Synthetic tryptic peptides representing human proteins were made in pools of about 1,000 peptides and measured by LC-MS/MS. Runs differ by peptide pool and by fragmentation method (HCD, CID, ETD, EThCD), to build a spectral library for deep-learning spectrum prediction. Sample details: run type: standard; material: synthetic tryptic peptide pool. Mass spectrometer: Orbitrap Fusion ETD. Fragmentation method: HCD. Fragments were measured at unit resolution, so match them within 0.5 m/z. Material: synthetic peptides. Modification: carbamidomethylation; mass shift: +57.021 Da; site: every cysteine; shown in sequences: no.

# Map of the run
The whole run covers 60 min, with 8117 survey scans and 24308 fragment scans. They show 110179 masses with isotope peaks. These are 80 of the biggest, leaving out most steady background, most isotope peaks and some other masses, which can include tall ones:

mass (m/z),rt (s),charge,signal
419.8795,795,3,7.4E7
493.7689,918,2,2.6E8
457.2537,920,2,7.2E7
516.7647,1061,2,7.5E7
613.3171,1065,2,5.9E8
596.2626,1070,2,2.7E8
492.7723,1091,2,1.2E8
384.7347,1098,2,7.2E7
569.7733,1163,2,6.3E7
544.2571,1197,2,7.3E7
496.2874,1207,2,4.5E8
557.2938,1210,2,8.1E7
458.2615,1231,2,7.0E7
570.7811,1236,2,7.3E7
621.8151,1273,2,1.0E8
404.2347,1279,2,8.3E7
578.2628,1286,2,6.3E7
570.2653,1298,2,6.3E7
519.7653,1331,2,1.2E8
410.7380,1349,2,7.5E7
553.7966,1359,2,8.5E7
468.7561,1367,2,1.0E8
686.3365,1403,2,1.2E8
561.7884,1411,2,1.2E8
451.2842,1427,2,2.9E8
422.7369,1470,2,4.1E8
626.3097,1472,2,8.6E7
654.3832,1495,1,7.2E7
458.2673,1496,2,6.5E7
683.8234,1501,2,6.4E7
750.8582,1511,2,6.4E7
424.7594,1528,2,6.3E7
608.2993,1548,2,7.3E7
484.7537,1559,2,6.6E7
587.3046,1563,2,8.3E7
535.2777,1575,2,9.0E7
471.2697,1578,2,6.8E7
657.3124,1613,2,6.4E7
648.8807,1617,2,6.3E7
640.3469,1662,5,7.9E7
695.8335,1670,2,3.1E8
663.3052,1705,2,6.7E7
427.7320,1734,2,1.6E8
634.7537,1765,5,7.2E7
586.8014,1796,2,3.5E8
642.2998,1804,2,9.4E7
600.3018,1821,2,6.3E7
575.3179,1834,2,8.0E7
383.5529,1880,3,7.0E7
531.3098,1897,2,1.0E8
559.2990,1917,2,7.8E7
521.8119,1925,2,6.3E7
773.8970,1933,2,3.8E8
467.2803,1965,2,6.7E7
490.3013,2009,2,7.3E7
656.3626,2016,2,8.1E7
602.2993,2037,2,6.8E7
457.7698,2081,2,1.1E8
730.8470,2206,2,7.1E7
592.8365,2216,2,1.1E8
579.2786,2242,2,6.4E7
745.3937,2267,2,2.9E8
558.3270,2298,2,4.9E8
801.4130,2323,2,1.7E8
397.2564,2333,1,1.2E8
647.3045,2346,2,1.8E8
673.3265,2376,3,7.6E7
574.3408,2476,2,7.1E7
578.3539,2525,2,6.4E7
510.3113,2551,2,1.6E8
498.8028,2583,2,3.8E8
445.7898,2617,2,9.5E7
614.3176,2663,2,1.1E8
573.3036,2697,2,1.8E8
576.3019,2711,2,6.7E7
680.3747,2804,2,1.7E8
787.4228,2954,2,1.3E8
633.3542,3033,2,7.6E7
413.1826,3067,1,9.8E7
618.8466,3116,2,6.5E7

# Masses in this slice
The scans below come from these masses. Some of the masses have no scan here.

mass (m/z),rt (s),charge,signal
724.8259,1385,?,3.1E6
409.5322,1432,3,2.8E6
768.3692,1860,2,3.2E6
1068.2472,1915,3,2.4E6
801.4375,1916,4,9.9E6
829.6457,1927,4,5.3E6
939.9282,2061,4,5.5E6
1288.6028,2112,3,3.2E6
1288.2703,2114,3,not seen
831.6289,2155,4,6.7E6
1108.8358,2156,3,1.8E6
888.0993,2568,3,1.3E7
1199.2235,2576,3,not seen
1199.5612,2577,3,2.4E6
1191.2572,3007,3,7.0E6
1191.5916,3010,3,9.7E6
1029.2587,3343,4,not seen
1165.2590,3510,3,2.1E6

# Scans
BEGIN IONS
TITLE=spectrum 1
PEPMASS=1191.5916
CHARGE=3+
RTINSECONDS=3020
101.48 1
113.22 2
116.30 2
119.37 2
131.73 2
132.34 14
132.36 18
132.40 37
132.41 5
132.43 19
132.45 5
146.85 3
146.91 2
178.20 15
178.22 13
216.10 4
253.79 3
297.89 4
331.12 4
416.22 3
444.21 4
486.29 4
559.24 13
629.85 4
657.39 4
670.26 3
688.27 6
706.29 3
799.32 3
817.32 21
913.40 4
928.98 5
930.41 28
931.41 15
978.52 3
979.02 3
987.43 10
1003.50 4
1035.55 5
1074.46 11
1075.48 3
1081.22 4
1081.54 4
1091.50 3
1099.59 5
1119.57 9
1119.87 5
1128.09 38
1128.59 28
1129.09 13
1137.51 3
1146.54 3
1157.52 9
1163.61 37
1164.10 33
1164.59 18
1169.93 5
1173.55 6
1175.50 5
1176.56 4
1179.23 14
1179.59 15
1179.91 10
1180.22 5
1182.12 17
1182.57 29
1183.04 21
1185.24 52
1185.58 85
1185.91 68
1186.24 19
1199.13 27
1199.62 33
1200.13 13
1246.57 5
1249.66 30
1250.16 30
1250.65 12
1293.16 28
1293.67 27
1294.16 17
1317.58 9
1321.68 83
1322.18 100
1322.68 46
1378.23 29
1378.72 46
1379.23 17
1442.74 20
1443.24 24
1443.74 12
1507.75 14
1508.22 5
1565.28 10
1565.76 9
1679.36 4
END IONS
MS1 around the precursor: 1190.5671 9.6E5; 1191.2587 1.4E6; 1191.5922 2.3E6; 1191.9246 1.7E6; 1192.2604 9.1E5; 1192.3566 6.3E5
Assigned peaks:
y12++	629.85
y18++	928.98
y19++ +V	978.52
y21++ +EI	1099.59
y22++ +G	1128.09
y23++ +A	1163.61
y24++ +A	1199.62
y25++ +T	1249.66
y26++ +S	1293.16
y27++ +G	1321.68
y28++ +L	1378.72
y29++ +E	1443.24
y30++ +E	1507.75
y31++ +D	1565.28
y32+++ +L	1081.54
b2 +SQ	216.10
b3 +D	331.12
b5 +LD	559.24
b6 +E	688.27
b7 +E	817.32
b8 +L	930.41
b9 +G	987.43
b10 +S	1074.46
b11 +T	1175.50
b12 +A	1246.57
b13 +A	1317.58
b6-H2O	670.26
b7-H2O	799.32
a4	416.22
b23++ or b11-H2O	1157.52
parent-H2O+++	1185.58
b8 M+1	931.41
b10 M+1	1075.48
b11 M+1	1176.56
Proposed peptide: SQDLDEELGSTAAGEIVEADVAIGKGDETPLTNVK isolated at M+1 [tentative, 40%]; or SQDLDEELGSTAAGEIVEADVAIGKGDETPLTN(deam)VK [doubtful, 10%]; or anything else [tentative, 50%]
Either deamidation, or the instrument picked a heavier isotope.

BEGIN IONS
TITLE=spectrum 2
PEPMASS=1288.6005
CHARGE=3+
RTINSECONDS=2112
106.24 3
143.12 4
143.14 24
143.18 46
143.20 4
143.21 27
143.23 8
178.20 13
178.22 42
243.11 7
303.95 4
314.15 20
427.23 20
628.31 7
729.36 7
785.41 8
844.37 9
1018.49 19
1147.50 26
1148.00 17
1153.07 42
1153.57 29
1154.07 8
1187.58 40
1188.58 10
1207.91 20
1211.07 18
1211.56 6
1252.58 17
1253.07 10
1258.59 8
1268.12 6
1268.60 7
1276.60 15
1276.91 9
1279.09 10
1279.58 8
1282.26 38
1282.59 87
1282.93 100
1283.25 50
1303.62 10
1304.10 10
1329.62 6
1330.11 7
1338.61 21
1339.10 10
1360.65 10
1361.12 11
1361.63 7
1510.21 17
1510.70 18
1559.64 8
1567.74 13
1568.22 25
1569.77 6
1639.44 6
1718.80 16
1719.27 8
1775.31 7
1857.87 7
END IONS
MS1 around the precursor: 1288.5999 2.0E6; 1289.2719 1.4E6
Assigned peaks:
y11	1187.58
y12 +A	1258.59
y15 +PIT	1569.77
y15++	785.41
y20++	1018.49
y23++ +PTA	1153.07
y24++ +D	1211.07
y25++ +D	1268.12
y26++ +A	1304.10
y27++ +N	1361.12
y30++ +GEL	1510.70
y31++ +N(deam)	1568.22
y34++ +NST	1718.80
y35++ +L	1775.31
y36+++ +A	1207.91
b2 +NQ	243.11
b3 +A	314.15
b4 +L	427.23
b6 +NS	628.31
b7 +T	729.36
b8 +N(deam)	844.37
b23++	1147.50
b25++ +PI	1252.58
b27++ +TA	1338.61
b27-H2O++	1329.62
parent-H2O+++	1282.59
y11 M+1	1188.58
Proposed peptide: NQALNSTN(deam)GELNADDPTAGHSNAPITAPAEVEVADETK isolated at M+1 [leaning, 65%]; or NQALNSTN(deam)GELN(deam)ADDPTAGHSNAPITAPAEVEVADETK [doubtful, 15%]; or anything else [doubtful, 20%]
Either deamidation, or the instrument picked a heavier isotope.

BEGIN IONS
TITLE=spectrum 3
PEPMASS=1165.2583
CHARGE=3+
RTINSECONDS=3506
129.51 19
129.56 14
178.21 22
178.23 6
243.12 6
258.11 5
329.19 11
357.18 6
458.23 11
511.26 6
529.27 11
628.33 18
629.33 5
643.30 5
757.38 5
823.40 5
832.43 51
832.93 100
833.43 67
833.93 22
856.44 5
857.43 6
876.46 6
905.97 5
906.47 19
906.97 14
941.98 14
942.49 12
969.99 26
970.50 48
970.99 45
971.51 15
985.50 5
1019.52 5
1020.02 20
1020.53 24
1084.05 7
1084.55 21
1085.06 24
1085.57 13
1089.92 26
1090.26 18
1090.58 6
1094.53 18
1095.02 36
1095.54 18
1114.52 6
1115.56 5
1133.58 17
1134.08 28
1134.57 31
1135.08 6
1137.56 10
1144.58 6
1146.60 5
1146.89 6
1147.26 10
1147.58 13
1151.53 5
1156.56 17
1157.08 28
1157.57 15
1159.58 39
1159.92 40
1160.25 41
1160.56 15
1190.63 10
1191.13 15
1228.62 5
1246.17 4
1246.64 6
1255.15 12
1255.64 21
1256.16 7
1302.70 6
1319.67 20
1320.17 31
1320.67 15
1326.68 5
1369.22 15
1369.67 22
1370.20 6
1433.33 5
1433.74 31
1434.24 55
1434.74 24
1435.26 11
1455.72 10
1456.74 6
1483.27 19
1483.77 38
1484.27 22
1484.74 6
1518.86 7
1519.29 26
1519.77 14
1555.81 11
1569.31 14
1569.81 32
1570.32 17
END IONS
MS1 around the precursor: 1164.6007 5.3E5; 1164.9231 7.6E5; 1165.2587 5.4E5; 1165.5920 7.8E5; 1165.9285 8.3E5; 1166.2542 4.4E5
Assigned peaks: no assignments
Proposed peptide: unknown

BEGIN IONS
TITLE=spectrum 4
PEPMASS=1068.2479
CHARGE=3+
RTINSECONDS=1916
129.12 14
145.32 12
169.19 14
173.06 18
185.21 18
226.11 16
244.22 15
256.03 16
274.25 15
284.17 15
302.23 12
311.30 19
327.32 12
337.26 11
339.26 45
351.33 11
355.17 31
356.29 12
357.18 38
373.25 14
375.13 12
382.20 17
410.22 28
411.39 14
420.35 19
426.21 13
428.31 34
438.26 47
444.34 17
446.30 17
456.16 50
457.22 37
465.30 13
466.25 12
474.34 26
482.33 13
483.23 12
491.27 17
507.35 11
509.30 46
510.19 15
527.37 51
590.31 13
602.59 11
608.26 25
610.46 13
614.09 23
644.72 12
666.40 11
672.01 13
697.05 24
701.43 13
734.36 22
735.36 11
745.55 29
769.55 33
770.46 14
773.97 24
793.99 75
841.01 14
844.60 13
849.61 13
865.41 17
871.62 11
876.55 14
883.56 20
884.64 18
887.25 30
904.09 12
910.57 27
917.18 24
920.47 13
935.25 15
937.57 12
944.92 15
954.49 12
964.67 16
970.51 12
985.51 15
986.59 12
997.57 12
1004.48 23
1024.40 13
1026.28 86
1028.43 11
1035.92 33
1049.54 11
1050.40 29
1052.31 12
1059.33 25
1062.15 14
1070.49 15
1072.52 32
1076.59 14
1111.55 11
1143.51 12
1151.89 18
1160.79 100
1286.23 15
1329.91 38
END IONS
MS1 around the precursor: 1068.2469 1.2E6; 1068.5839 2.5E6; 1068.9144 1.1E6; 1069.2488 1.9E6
Assigned peaks:
y7	769.55
y9 +SN	970.51
y13++	697.05
y15++ +PP	793.99
y20++	1026.28
y21++ +T	1076.59
y27++	1329.91
y27+++	887.25
b2 +TA	173.06
b3 +T	274.25
b4 +T	375.13
b5 +V	474.34
b21++	954.49
y1-H2O	129.12
b6-H2O	527.37
b4-H2O or b8++	357.18
y8 or b10	883.56
y23++ or b25++	1160.79
Proposed peptide: TATTVAPAGIPATPGPVNPPPPEVSNPSKPGRK [confident, 98%]

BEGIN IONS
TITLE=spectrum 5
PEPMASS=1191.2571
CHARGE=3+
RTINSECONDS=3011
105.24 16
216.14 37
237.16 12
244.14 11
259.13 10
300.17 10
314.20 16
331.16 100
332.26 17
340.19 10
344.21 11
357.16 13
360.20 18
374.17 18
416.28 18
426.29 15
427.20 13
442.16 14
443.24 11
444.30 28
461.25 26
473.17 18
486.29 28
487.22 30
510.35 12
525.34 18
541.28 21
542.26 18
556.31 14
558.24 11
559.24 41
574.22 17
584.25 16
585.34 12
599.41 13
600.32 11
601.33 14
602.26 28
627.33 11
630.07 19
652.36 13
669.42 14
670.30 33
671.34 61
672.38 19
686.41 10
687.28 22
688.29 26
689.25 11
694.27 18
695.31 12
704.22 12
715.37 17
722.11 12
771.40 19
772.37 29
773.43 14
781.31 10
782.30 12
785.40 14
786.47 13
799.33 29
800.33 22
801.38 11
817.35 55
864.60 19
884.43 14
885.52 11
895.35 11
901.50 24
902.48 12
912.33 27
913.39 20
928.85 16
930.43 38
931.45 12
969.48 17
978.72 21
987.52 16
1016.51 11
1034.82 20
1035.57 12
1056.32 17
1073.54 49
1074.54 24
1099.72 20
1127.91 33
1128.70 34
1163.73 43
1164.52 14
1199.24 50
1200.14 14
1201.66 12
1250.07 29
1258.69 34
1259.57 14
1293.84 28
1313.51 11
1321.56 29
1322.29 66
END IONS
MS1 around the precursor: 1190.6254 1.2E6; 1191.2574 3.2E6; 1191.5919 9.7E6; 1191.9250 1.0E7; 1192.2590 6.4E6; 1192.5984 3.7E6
Assigned peaks:
y3 +NVK	360.20
y4 +T	461.25
y6 +PL	671.34
y8 +ET	901.50
y9 +D	1016.51
y10 +G	1073.54
y11 +K	1201.66
y11++	601.33
y12 +G	1258.69
y13++ +I	686.41
y14++ +A	722.11
y17++ +ADV	864.60
y19++ +VE	978.72
y21++ +EI	1099.72
y22++ +G	1127.91
y23++ +A	1163.73
y24++ +A	1199.24
b2 +SQ	216.14
b3 +D	331.16
b5 +LD	559.24
b6 +E	688.29
b7 +E	817.35
b8 +L	930.43
b9 +G	987.52
b5-H2O	541.28
b6-H2O	670.30
b7-H2O	799.33
b9-H2O	969.48
a4	416.28
b4 or y4-NH3	444.30
b25++ or y25++	1250.07
y6 M+1	672.38
b6 M+1	689.25
y8 M+1	902.48
b8 M+1	931.45
y12 M+1	1259.57
Proposed peptide: SQDLDEELGSTAAGEIVEADVAIGKGDETPLTNVK [confident, 99%]

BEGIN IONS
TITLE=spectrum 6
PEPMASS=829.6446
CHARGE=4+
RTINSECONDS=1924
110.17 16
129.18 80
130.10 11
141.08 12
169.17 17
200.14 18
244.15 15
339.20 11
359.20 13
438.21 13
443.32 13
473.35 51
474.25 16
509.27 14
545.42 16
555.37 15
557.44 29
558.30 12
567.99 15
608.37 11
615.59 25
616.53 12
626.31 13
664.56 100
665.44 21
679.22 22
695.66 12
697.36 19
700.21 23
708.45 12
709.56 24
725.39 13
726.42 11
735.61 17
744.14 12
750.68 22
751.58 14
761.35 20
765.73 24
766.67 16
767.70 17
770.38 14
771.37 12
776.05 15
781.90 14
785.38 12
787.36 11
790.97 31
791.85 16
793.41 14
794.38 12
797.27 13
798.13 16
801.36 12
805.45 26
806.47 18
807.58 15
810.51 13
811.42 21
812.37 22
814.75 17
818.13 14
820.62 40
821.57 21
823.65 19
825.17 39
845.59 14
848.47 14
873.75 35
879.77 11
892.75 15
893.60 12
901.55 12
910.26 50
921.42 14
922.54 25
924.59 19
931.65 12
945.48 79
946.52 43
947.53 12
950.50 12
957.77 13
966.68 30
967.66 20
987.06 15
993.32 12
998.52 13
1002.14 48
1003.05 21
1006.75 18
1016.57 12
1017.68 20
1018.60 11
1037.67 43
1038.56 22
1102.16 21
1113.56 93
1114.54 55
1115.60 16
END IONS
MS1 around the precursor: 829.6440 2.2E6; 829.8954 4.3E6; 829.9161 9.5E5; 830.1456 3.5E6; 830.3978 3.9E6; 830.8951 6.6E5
Assigned peaks: no assignments
Proposed peptide: unidentified

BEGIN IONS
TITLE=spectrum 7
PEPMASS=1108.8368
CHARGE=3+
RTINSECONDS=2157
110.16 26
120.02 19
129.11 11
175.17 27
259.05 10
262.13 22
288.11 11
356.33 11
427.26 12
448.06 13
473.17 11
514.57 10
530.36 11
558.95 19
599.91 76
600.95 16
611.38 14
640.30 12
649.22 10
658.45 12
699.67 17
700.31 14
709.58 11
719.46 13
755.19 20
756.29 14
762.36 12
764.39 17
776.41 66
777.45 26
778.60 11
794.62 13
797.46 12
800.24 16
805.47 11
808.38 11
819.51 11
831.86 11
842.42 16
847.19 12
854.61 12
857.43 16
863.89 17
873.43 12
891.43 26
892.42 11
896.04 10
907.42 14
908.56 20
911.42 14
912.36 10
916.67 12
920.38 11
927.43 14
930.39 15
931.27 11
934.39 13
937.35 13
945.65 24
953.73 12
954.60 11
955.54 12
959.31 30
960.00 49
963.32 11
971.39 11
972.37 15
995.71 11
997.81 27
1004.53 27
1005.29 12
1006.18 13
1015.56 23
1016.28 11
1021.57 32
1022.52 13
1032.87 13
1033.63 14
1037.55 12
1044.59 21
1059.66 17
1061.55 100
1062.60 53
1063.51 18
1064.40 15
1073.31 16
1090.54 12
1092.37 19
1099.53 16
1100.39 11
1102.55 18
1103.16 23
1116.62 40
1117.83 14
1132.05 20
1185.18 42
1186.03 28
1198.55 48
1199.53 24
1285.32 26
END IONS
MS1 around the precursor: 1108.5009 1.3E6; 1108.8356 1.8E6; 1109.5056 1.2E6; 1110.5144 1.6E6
Assigned peaks:
y1 +R	175.17
y6	719.46
y7 +G	776.41
y8 +D	891.43
y9 +L	1004.53
y10 +G	1061.55
y11 +H	1198.55
y11++	599.91
y17++	907.42
y19++ +SE	1015.56
y21++ +SD	1116.62
y22++ +H	1185.18
y24++ +SI	1285.32
y29+++	1021.57
b2 +FN	262.13
b8	842.42
b21++	1132.05
y8-H2O	873.43
a9	927.43
immonium H	110.16
y7 M+1	777.45
y8 M+1	892.42
y10 M+1	1062.60
y11 M+1	1199.53
Proposed peptide: FNADSGYSIHSDSESQAETVHGLDGCASLLR isolated at M+1 [confident, 99%]

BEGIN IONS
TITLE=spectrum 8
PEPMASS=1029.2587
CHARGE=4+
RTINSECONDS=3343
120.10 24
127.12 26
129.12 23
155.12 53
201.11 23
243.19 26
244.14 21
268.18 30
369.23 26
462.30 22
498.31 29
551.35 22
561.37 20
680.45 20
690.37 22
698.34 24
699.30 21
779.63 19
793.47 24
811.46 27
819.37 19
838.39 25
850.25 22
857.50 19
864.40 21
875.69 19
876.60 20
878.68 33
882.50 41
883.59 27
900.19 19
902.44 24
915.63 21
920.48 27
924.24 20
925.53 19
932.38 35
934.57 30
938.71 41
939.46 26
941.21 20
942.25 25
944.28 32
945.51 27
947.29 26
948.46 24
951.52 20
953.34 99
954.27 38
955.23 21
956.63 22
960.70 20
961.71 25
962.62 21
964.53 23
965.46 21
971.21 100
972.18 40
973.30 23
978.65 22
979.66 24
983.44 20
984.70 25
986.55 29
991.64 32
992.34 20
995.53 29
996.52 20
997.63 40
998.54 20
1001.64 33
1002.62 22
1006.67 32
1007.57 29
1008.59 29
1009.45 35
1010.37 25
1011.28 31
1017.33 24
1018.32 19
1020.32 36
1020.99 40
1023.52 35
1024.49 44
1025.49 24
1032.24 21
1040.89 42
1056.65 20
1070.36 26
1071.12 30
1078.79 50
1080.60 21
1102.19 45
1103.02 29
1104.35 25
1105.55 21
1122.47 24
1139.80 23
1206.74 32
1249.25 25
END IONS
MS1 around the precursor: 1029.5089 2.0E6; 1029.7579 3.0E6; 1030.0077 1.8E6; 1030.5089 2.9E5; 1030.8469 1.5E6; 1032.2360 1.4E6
Assigned peaks:
y4	462.30
y5 +V	561.37
y6 +E	690.37
y8 +TM(ox)	938.71
y9 +A	1009.45
y10 +L	1122.47
y18++	971.21
y19++ +A	1006.67
y27+++	953.34
y28+++ +D	991.64
y29+++ +F	1040.89
y31+++ +AL	1102.19
b2 +GP	155.12
b3 +L	268.18
b4 +T	369.23
b5 +E	498.31
b7 +AE	698.34
b8 +L	811.46
b9 +A	882.50
b10 +L	995.53
y7-H2O	819.37
y8-H2O	920.48
b6-H2O	551.35
b7-H2O	680.45
b8-H2O	793.47
b9-H2O	864.40
a2	127.12
immonium F	120.10
b9 M+1	883.59
b10 M+1	996.52
y9 M+1	1010.37
Proposed peptide: GPLTEAELALFDPFSKEEGAAPSPTHVAELATM(ox)EVESAR [confident, 99%]

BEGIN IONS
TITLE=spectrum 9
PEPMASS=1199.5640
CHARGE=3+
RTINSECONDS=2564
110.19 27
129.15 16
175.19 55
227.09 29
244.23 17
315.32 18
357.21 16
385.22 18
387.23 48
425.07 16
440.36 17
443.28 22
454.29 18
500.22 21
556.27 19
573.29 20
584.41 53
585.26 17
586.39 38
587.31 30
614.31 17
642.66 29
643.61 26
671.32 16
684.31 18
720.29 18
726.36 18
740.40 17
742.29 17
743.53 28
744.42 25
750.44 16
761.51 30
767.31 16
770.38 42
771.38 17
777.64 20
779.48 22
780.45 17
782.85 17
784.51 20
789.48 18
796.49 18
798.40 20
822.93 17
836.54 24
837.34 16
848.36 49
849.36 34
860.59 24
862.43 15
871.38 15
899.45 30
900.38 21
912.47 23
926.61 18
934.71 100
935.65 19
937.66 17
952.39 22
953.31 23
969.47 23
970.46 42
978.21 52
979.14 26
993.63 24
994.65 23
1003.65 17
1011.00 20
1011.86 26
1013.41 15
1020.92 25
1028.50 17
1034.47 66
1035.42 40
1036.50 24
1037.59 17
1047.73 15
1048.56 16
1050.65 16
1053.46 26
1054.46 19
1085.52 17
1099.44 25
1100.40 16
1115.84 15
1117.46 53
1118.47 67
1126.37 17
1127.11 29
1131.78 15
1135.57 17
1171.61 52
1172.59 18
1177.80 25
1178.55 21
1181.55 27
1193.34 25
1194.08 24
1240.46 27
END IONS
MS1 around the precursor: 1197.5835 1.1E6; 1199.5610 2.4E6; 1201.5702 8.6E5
Assigned peaks:
y1 +R	175.19
y3 +PD	387.23
y4 +L	500.22
y5 +S	587.31
y7 +SS	761.51
y8 +S	848.36
y9 +W	1034.47
y10 +H	1171.61
y10++	586.39
y15++	836.54
y17++ +PV	934.71
y18++ +S	978.21
b5	584.41
b6 +W	770.38
b7 +E	899.45
b8 +A	970.46
b9 +M(ox)	1117.46
b9-H2O	1099.44
a5	556.27
immonium H	110.19
b5 M+1	585.26
y8 M+1	849.36
b7 M+1	900.38
y9 M+1	1035.42
b9-H2O M+1	1100.40
y10 M+1	1172.59
Proposed peptide: EFLGHWEAM(ox)PEPTVSPVNASDIHWSSSSLPDR isolated at M+2 [fairly confident, 95%]

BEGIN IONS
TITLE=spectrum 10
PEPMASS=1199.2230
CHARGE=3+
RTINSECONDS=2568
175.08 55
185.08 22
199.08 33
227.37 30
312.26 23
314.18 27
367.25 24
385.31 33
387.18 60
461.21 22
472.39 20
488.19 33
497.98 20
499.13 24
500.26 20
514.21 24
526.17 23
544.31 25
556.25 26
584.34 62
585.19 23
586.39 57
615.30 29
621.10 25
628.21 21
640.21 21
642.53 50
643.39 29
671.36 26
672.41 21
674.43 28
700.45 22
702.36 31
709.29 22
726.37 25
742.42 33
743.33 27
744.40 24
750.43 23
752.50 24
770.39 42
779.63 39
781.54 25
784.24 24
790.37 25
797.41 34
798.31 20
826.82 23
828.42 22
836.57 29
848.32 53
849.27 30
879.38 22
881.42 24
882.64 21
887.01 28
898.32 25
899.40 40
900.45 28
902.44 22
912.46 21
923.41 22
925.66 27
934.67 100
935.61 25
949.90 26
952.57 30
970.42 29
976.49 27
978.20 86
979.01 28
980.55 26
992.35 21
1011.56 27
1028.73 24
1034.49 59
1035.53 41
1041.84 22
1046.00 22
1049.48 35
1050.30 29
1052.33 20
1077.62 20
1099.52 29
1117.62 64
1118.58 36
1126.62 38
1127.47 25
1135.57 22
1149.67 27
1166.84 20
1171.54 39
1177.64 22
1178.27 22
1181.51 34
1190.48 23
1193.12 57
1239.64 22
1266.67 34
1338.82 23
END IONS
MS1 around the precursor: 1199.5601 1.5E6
Assigned peaks:
y1 +R	175.08
y3 +PD	387.18
y4 +L	500.26
y6 +SS	674.43
y8 +SS	848.32
y9 +W	1034.49
y10 +H	1171.54
y10++	586.39
y12++ +DI	700.45
y15++ +NAS	836.57
y17++ +PV	934.67
y18++ +S	978.20
y21++ +PTV	1126.62
y23++ +PE	1239.64
b5	584.34
b6 +W	770.39
b7 +E	899.40
b8 +A	970.42
b7-H2O	881.42
b19-H2O++	1046.00
a5	556.25
b9 or y21-H2O++	1117.62
parent-H2O+++	1193.12
b5 M+1	585.19
y8 M+1	849.27
b7 M+1	900.45
y9 M+1	1035.53
Proposed peptide: EFLGHWEAM(ox)PEPTVSPVNASDIHWSSSSLPDR isolated at M+1 [tentative, 60%]; or EFLGHWEAM(ox)PEPTVSPVN(deam)ASDIHWSSSSLPDR [doubtful, 25%]; or anything else [doubtful, 15%]
Either deamidation, or the instrument picked a heavier isotope.

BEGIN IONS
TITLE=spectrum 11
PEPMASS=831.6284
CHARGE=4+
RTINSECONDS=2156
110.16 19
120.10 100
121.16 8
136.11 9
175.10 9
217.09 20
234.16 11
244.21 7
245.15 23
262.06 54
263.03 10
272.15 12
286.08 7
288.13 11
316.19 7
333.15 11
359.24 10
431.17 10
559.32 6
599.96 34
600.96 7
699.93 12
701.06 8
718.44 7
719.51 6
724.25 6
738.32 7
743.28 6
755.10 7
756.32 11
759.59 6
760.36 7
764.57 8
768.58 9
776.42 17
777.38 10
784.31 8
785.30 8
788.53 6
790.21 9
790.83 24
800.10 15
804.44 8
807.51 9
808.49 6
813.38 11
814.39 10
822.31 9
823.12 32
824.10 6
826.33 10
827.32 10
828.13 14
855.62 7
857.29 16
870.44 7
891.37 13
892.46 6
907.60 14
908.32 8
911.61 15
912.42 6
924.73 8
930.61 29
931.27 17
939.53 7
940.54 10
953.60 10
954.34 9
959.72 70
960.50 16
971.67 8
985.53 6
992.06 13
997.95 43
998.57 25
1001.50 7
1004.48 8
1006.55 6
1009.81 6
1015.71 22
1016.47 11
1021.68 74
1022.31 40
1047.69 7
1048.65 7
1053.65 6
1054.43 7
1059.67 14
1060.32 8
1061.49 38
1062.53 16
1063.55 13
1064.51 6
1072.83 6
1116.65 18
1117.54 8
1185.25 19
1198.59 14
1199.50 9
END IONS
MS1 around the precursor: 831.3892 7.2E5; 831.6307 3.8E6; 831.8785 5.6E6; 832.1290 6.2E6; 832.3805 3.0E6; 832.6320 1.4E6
Assigned peaks:
y1 +R	175.10
y2 +L	288.13
y5 +ASL	559.32
y7 +GC	776.42
y8 +D	891.37
y9 +L	1004.48
y10 +G	1061.49
y11 +H	1198.59
y11++	599.96
y13++ +TV	699.93
y14++ +E	764.57
y15++ +A	800.10
y17++ +SQ	907.60
y21++	1116.65
y22++ +H	1185.25
y23+++ +I	828.13
y24+++ +S	857.29
y25+++ +Y	911.61
y26+++ +G	930.61
y27+++ +S	959.72
y28+++ +D	997.95
y29+++ +A	1021.68
y30+++ +N	1059.67
b2 +FN	262.06
b3 +A	333.15
b3-NH3	316.19
b4-NH3	431.17
b7-NH3	738.32
a2	234.16
b2-NH3 or y4++	245.15
parent-H2O++++	827.32
immonium H	110.16
immonium F	120.10
immonium Y	136.11
y7 M+1	777.38
y8 M+1	892.46
y10 M+1	1062.53
y11 M+1	1199.50
Proposed peptide: FNADSGYSIHSDSESQAETVHGLDGCASLLR [confident, 99%]

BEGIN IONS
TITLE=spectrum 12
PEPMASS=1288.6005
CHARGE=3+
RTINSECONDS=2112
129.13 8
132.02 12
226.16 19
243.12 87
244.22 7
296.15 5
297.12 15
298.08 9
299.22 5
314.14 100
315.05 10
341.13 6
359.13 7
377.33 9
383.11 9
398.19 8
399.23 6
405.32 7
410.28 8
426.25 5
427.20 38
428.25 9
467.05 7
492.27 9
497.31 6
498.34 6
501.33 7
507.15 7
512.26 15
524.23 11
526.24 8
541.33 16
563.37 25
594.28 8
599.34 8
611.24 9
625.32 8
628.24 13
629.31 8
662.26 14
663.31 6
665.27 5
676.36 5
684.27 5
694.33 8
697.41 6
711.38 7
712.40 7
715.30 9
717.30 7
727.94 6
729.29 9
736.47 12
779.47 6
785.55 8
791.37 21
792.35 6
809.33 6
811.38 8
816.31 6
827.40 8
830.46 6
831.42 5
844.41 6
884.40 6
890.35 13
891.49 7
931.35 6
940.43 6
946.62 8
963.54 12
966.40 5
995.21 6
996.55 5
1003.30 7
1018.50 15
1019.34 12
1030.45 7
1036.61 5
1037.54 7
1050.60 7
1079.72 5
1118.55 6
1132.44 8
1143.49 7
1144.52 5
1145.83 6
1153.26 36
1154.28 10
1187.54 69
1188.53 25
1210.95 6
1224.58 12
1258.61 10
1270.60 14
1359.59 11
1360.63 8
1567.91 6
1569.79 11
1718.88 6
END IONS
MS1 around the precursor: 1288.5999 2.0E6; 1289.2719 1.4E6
Assigned peaks:
y3 +ETK	377.33
y4 +D	492.27
y5 +A	563.37
y6 +V	662.26
y7 +E	791.37
y8 +V	890.35
y11 +PAE	1187.54
y11++	594.28
y12 +A	1258.61
y13 +T	1359.59
y15 +PI	1569.79
y15++	785.55
y20++	1018.50
y23++ +PTA	1153.26
y31++	1567.91
y34++ +NST	1718.88
b2 +NQ	243.12
b3 +A	314.14
b4 +L	427.20
b5 +N	541.33
b6 +S	628.24
b7 +T	729.29
b8 +N(deam)	844.41
b10 +GE	1030.45
b11 +L	1143.49
y1-H2O	129.13
y3-H2O	359.13
b3-H2O	296.15
b3-NH3	297.12
b5-NH3	524.23
b6-NH3	611.24
b7-H2O	711.38
b8-NH3	827.40
b9-NH3	884.40
a8	816.31
b4 M+1	428.25
y6 M+1	663.31
y7 M+1	792.35
y8 M+1	891.49
b11 M+1	1144.52
y11 M+1	1188.53
Proposed peptide: NQALNSTN(deam)GELNADDPTAGHSNAPITAPAEVEVADETK isolated at M+1 [leaning, 75%]; or NQALNSTN(deam)GELN(deam)ADDPTAGHSNAPITAPAEVEVADETK [doubtful, 10%]

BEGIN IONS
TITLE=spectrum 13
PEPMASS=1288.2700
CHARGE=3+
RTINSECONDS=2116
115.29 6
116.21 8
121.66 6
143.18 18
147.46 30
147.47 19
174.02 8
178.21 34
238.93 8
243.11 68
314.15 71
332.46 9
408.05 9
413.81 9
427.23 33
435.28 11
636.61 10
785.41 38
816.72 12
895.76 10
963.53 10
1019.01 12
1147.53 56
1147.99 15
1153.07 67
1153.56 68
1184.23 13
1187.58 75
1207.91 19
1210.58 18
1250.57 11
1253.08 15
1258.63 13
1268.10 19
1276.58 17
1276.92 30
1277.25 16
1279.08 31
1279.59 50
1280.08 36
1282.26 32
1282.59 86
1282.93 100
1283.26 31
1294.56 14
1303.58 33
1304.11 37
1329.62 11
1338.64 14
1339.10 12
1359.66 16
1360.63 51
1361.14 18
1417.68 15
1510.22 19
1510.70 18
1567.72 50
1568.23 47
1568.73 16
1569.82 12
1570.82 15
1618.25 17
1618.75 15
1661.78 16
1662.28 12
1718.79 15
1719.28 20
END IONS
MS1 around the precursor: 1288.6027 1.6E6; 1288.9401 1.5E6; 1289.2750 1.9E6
Assigned peaks:
y11	1187.58
y12 +A	1258.63
y13 +T	1359.66
y15 +PI	1569.82
y15++	785.41
y23++	1153.56
y24++ +D	1210.58
y25++ +D	1268.10
y27++ +NA	1360.63
y30++ +GEL	1510.22
y31++ +N(deam)	1567.72
y32++ +T	1618.25
y33++ +S	1661.78
y34++ +N	1719.28
y35+++ +L	1184.23
y36+++ +A	1207.91
y37+++ +Q	1250.57
b2 +NQ	243.11
b3 +A	314.15
b4 +L	427.23
b23++	1147.53
b27++	1338.64
b27-H2O++	1329.62
y26++ or b26++	1303.58
parent-H2O+++	1282.59
Proposed peptide: NQALNSTN(deam)GELNADDPTAGHSNAPITAPAEVEVADETK [tentative, 60%]; or NQALNSTNGELN(deam)ADDPTAGHSNAPITAPAEVEVADETK [doubtful, 25%]; or anything else [doubtful, 15%]
Localization is not certain.

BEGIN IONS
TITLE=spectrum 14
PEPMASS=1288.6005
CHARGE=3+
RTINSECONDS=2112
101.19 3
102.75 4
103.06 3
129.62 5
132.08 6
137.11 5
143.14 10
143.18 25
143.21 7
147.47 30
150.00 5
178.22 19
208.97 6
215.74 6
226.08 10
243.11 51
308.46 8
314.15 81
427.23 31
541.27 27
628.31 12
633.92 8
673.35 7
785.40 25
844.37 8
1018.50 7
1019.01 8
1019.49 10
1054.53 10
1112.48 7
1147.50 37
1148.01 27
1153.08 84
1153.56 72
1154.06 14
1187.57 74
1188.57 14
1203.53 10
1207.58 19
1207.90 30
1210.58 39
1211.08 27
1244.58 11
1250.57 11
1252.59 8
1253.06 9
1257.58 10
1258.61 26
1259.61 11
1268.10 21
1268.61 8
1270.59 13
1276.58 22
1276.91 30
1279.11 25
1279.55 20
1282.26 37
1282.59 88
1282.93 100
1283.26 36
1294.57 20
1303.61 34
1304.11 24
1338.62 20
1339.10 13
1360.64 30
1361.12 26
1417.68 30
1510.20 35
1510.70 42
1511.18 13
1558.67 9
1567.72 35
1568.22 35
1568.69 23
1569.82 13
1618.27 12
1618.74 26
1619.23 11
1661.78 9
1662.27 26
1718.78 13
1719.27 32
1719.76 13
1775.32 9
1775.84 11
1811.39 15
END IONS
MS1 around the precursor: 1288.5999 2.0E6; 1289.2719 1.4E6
Assigned peaks:
y9	1019.49
y11 +PA	1187.57
y12 +A	1258.61
y15 +PIT	1569.82
y15++	785.40
y20++	1019.01
y21++ +A	1054.53
y23++ +PT	1153.56
y24++ +D	1211.08
y25++ +D	1268.61
y27++ +NA	1361.12
y28++ +L	1417.68
y30++ +GE	1510.70
y31++ +N(deam)	1568.22
y32++ +T	1618.74
y33++ +S	1662.27
y34++ +N	1719.27
y35++ +L	1775.84
y36++ +A	1811.39
y36+++	1207.90
y37+++ +Q	1250.57
b2 +NQ	243.11
b3 +A	314.15
b4 +L	427.23
b5 +N	541.27
b6 +S	628.31
b8 +TN(deam)	844.37
b12	1257.58
b15 +ADD	1558.67
b22++	1112.48
b23++ +A	1148.01
b25++ +PI	1253.06
b26++ +T	1303.61
b27++ +A	1339.10
b2-NH3	226.08
b26-H2O++	1294.57
parent-H2O+++	1282.93
y11 M+1	1188.57
y12 M+1	1259.61
Proposed peptide: NQALNSTN(deam)GELNADDPTAGHSN(deam)APITAPAEVEVADETK [fairly confident, 90%]; or NQALNSTN(deam)GELN(deam)ADDPTAGHSNAPITAPAEVEVADETK [doubtful, 5%]
Localization is not certain.

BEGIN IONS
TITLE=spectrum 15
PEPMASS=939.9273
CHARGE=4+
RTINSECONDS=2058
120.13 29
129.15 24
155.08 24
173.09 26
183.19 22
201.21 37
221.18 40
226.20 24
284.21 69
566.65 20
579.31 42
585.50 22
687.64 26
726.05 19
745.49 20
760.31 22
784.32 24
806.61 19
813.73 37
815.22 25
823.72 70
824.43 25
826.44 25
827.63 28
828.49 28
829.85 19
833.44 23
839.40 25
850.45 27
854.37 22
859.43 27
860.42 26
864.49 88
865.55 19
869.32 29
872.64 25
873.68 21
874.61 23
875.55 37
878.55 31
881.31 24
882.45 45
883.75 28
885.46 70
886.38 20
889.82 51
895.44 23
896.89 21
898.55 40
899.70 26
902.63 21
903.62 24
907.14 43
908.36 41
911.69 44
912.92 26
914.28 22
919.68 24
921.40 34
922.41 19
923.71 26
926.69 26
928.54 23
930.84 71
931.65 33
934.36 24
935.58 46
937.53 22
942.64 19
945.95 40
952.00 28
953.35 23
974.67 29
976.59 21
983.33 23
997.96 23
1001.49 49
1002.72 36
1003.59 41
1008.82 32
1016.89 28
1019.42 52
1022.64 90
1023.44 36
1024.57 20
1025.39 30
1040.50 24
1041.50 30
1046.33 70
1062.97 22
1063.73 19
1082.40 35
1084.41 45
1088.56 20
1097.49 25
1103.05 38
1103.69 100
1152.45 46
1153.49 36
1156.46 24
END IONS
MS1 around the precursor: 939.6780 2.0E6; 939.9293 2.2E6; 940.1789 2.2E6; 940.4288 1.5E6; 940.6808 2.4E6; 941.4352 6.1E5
Assigned peaks:
y6	745.49
y7 +N	859.43
y8 +C	1019.42
y9 +H	1156.46
y16++	983.33
y20+++	823.72
y25+++	1003.59
y26+++ +G	1022.64
y27+++ +A	1046.33
y28+++ +N	1084.41
y30+++ +FG	1152.45
b2 +LS	201.21
b14++	726.05
b2-H2O	183.19
a2	173.09
y24+++ or y16-H2O++	974.67
immonium F	120.13
Proposed peptide: LSTFGNAGSSHLDYPKDSDLM(ox)EAFHCNQTQVNR isolated at M+1 [fairly confident, 90%]; or LSTFGN(deam)AGSSHLDYPKDSDLM(ox)EAFHCNQTQVNR [doubtful, 10%]
Either deamidation, or the instrument picked a heavier isotope.

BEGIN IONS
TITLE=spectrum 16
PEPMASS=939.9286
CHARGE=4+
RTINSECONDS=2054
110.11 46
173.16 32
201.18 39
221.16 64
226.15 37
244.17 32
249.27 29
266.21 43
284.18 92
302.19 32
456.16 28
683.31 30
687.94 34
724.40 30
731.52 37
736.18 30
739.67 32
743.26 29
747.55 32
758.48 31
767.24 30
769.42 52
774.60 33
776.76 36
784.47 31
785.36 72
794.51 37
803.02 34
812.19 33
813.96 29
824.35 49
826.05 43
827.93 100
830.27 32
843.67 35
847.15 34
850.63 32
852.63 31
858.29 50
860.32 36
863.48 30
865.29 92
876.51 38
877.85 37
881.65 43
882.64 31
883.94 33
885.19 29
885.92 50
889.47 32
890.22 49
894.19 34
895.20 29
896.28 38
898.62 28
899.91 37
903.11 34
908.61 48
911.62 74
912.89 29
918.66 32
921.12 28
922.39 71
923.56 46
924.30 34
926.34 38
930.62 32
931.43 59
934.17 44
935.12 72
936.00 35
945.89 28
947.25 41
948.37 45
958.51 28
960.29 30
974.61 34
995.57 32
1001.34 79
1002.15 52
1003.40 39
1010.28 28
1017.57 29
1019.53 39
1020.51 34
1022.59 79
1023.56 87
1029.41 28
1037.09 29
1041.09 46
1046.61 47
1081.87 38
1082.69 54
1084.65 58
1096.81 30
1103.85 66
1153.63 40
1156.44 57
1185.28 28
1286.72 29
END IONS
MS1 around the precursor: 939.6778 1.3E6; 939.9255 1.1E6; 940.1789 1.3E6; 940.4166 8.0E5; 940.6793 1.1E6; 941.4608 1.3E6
Assigned peaks:
y8	1019.53
y9 +H	1156.44
y17++	1041.09
y19++ +PK	1153.63
b2 +LS	201.18
b3 +T	302.19
b10	922.39
b15++	774.60
b17++ +KD	896.28
a2	173.16
immonium H	110.11
b10 M+1	923.56
Proposed peptide: LSTFGNAGSSHLDYPKDSDLM(ox)EAFHCNQTQVNR isolated at M+1 [fairly confident, 90%]; or LSTFGN(deam)AGSSHLDYPKDSDLM(ox)EAFHCNQTQVNR [doubtful, 5%]
Either deamidation, or the instrument picked a heavier isotope.

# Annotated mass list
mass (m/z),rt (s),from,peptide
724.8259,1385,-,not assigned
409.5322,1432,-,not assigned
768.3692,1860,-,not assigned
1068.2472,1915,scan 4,TATTVAPAGIPATPGPVNPPPPEVSNPSKPGRK
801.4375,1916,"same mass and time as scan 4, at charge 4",TATTVAPAGIPATPGPVNPPPPEVSNPSKPGRK
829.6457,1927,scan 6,not assigned
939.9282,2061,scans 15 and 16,LSTFGNAGSSHLDYPKDSDLM(ox)EAFHCNQTQVNR isolated at M+1
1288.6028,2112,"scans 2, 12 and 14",NQALNSTN(deam)GELNADDPTAGHSN(deam)APITAPAEVEVADETK (site uncertain)
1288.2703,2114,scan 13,NQALNSTN(deam)GELNADDPTAGHSNAPITAPAEVEVADETK (site uncertain)
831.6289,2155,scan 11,FNADSGYSIHSDSESQAETVHGLDGCASLLR
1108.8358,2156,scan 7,FNADSGYSIHSDSESQAETVHGLDGCASLLR isolated at M+1
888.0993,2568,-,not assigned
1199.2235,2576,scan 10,EFLGHWEAM(ox)PEPTVSPVNASDIHWSSSSLPDR isolated at M+1 (uncertain)
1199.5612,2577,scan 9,EFLGHWEAM(ox)PEPTVSPVNASDIHWSSSSLPDR isolated at M+2
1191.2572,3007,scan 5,SQDLDEELGSTAAGEIVEADVAIGKGDETPLTNVK
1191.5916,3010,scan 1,SQDLDEELGSTAAGEIVEADVAIGKGDETPLTNVK isolated at M+1 (only a guess)
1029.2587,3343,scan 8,GPLTEAELALFDPFSKEEGAAPSPTHVAELATM(ox)EVESAR
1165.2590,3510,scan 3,not assigned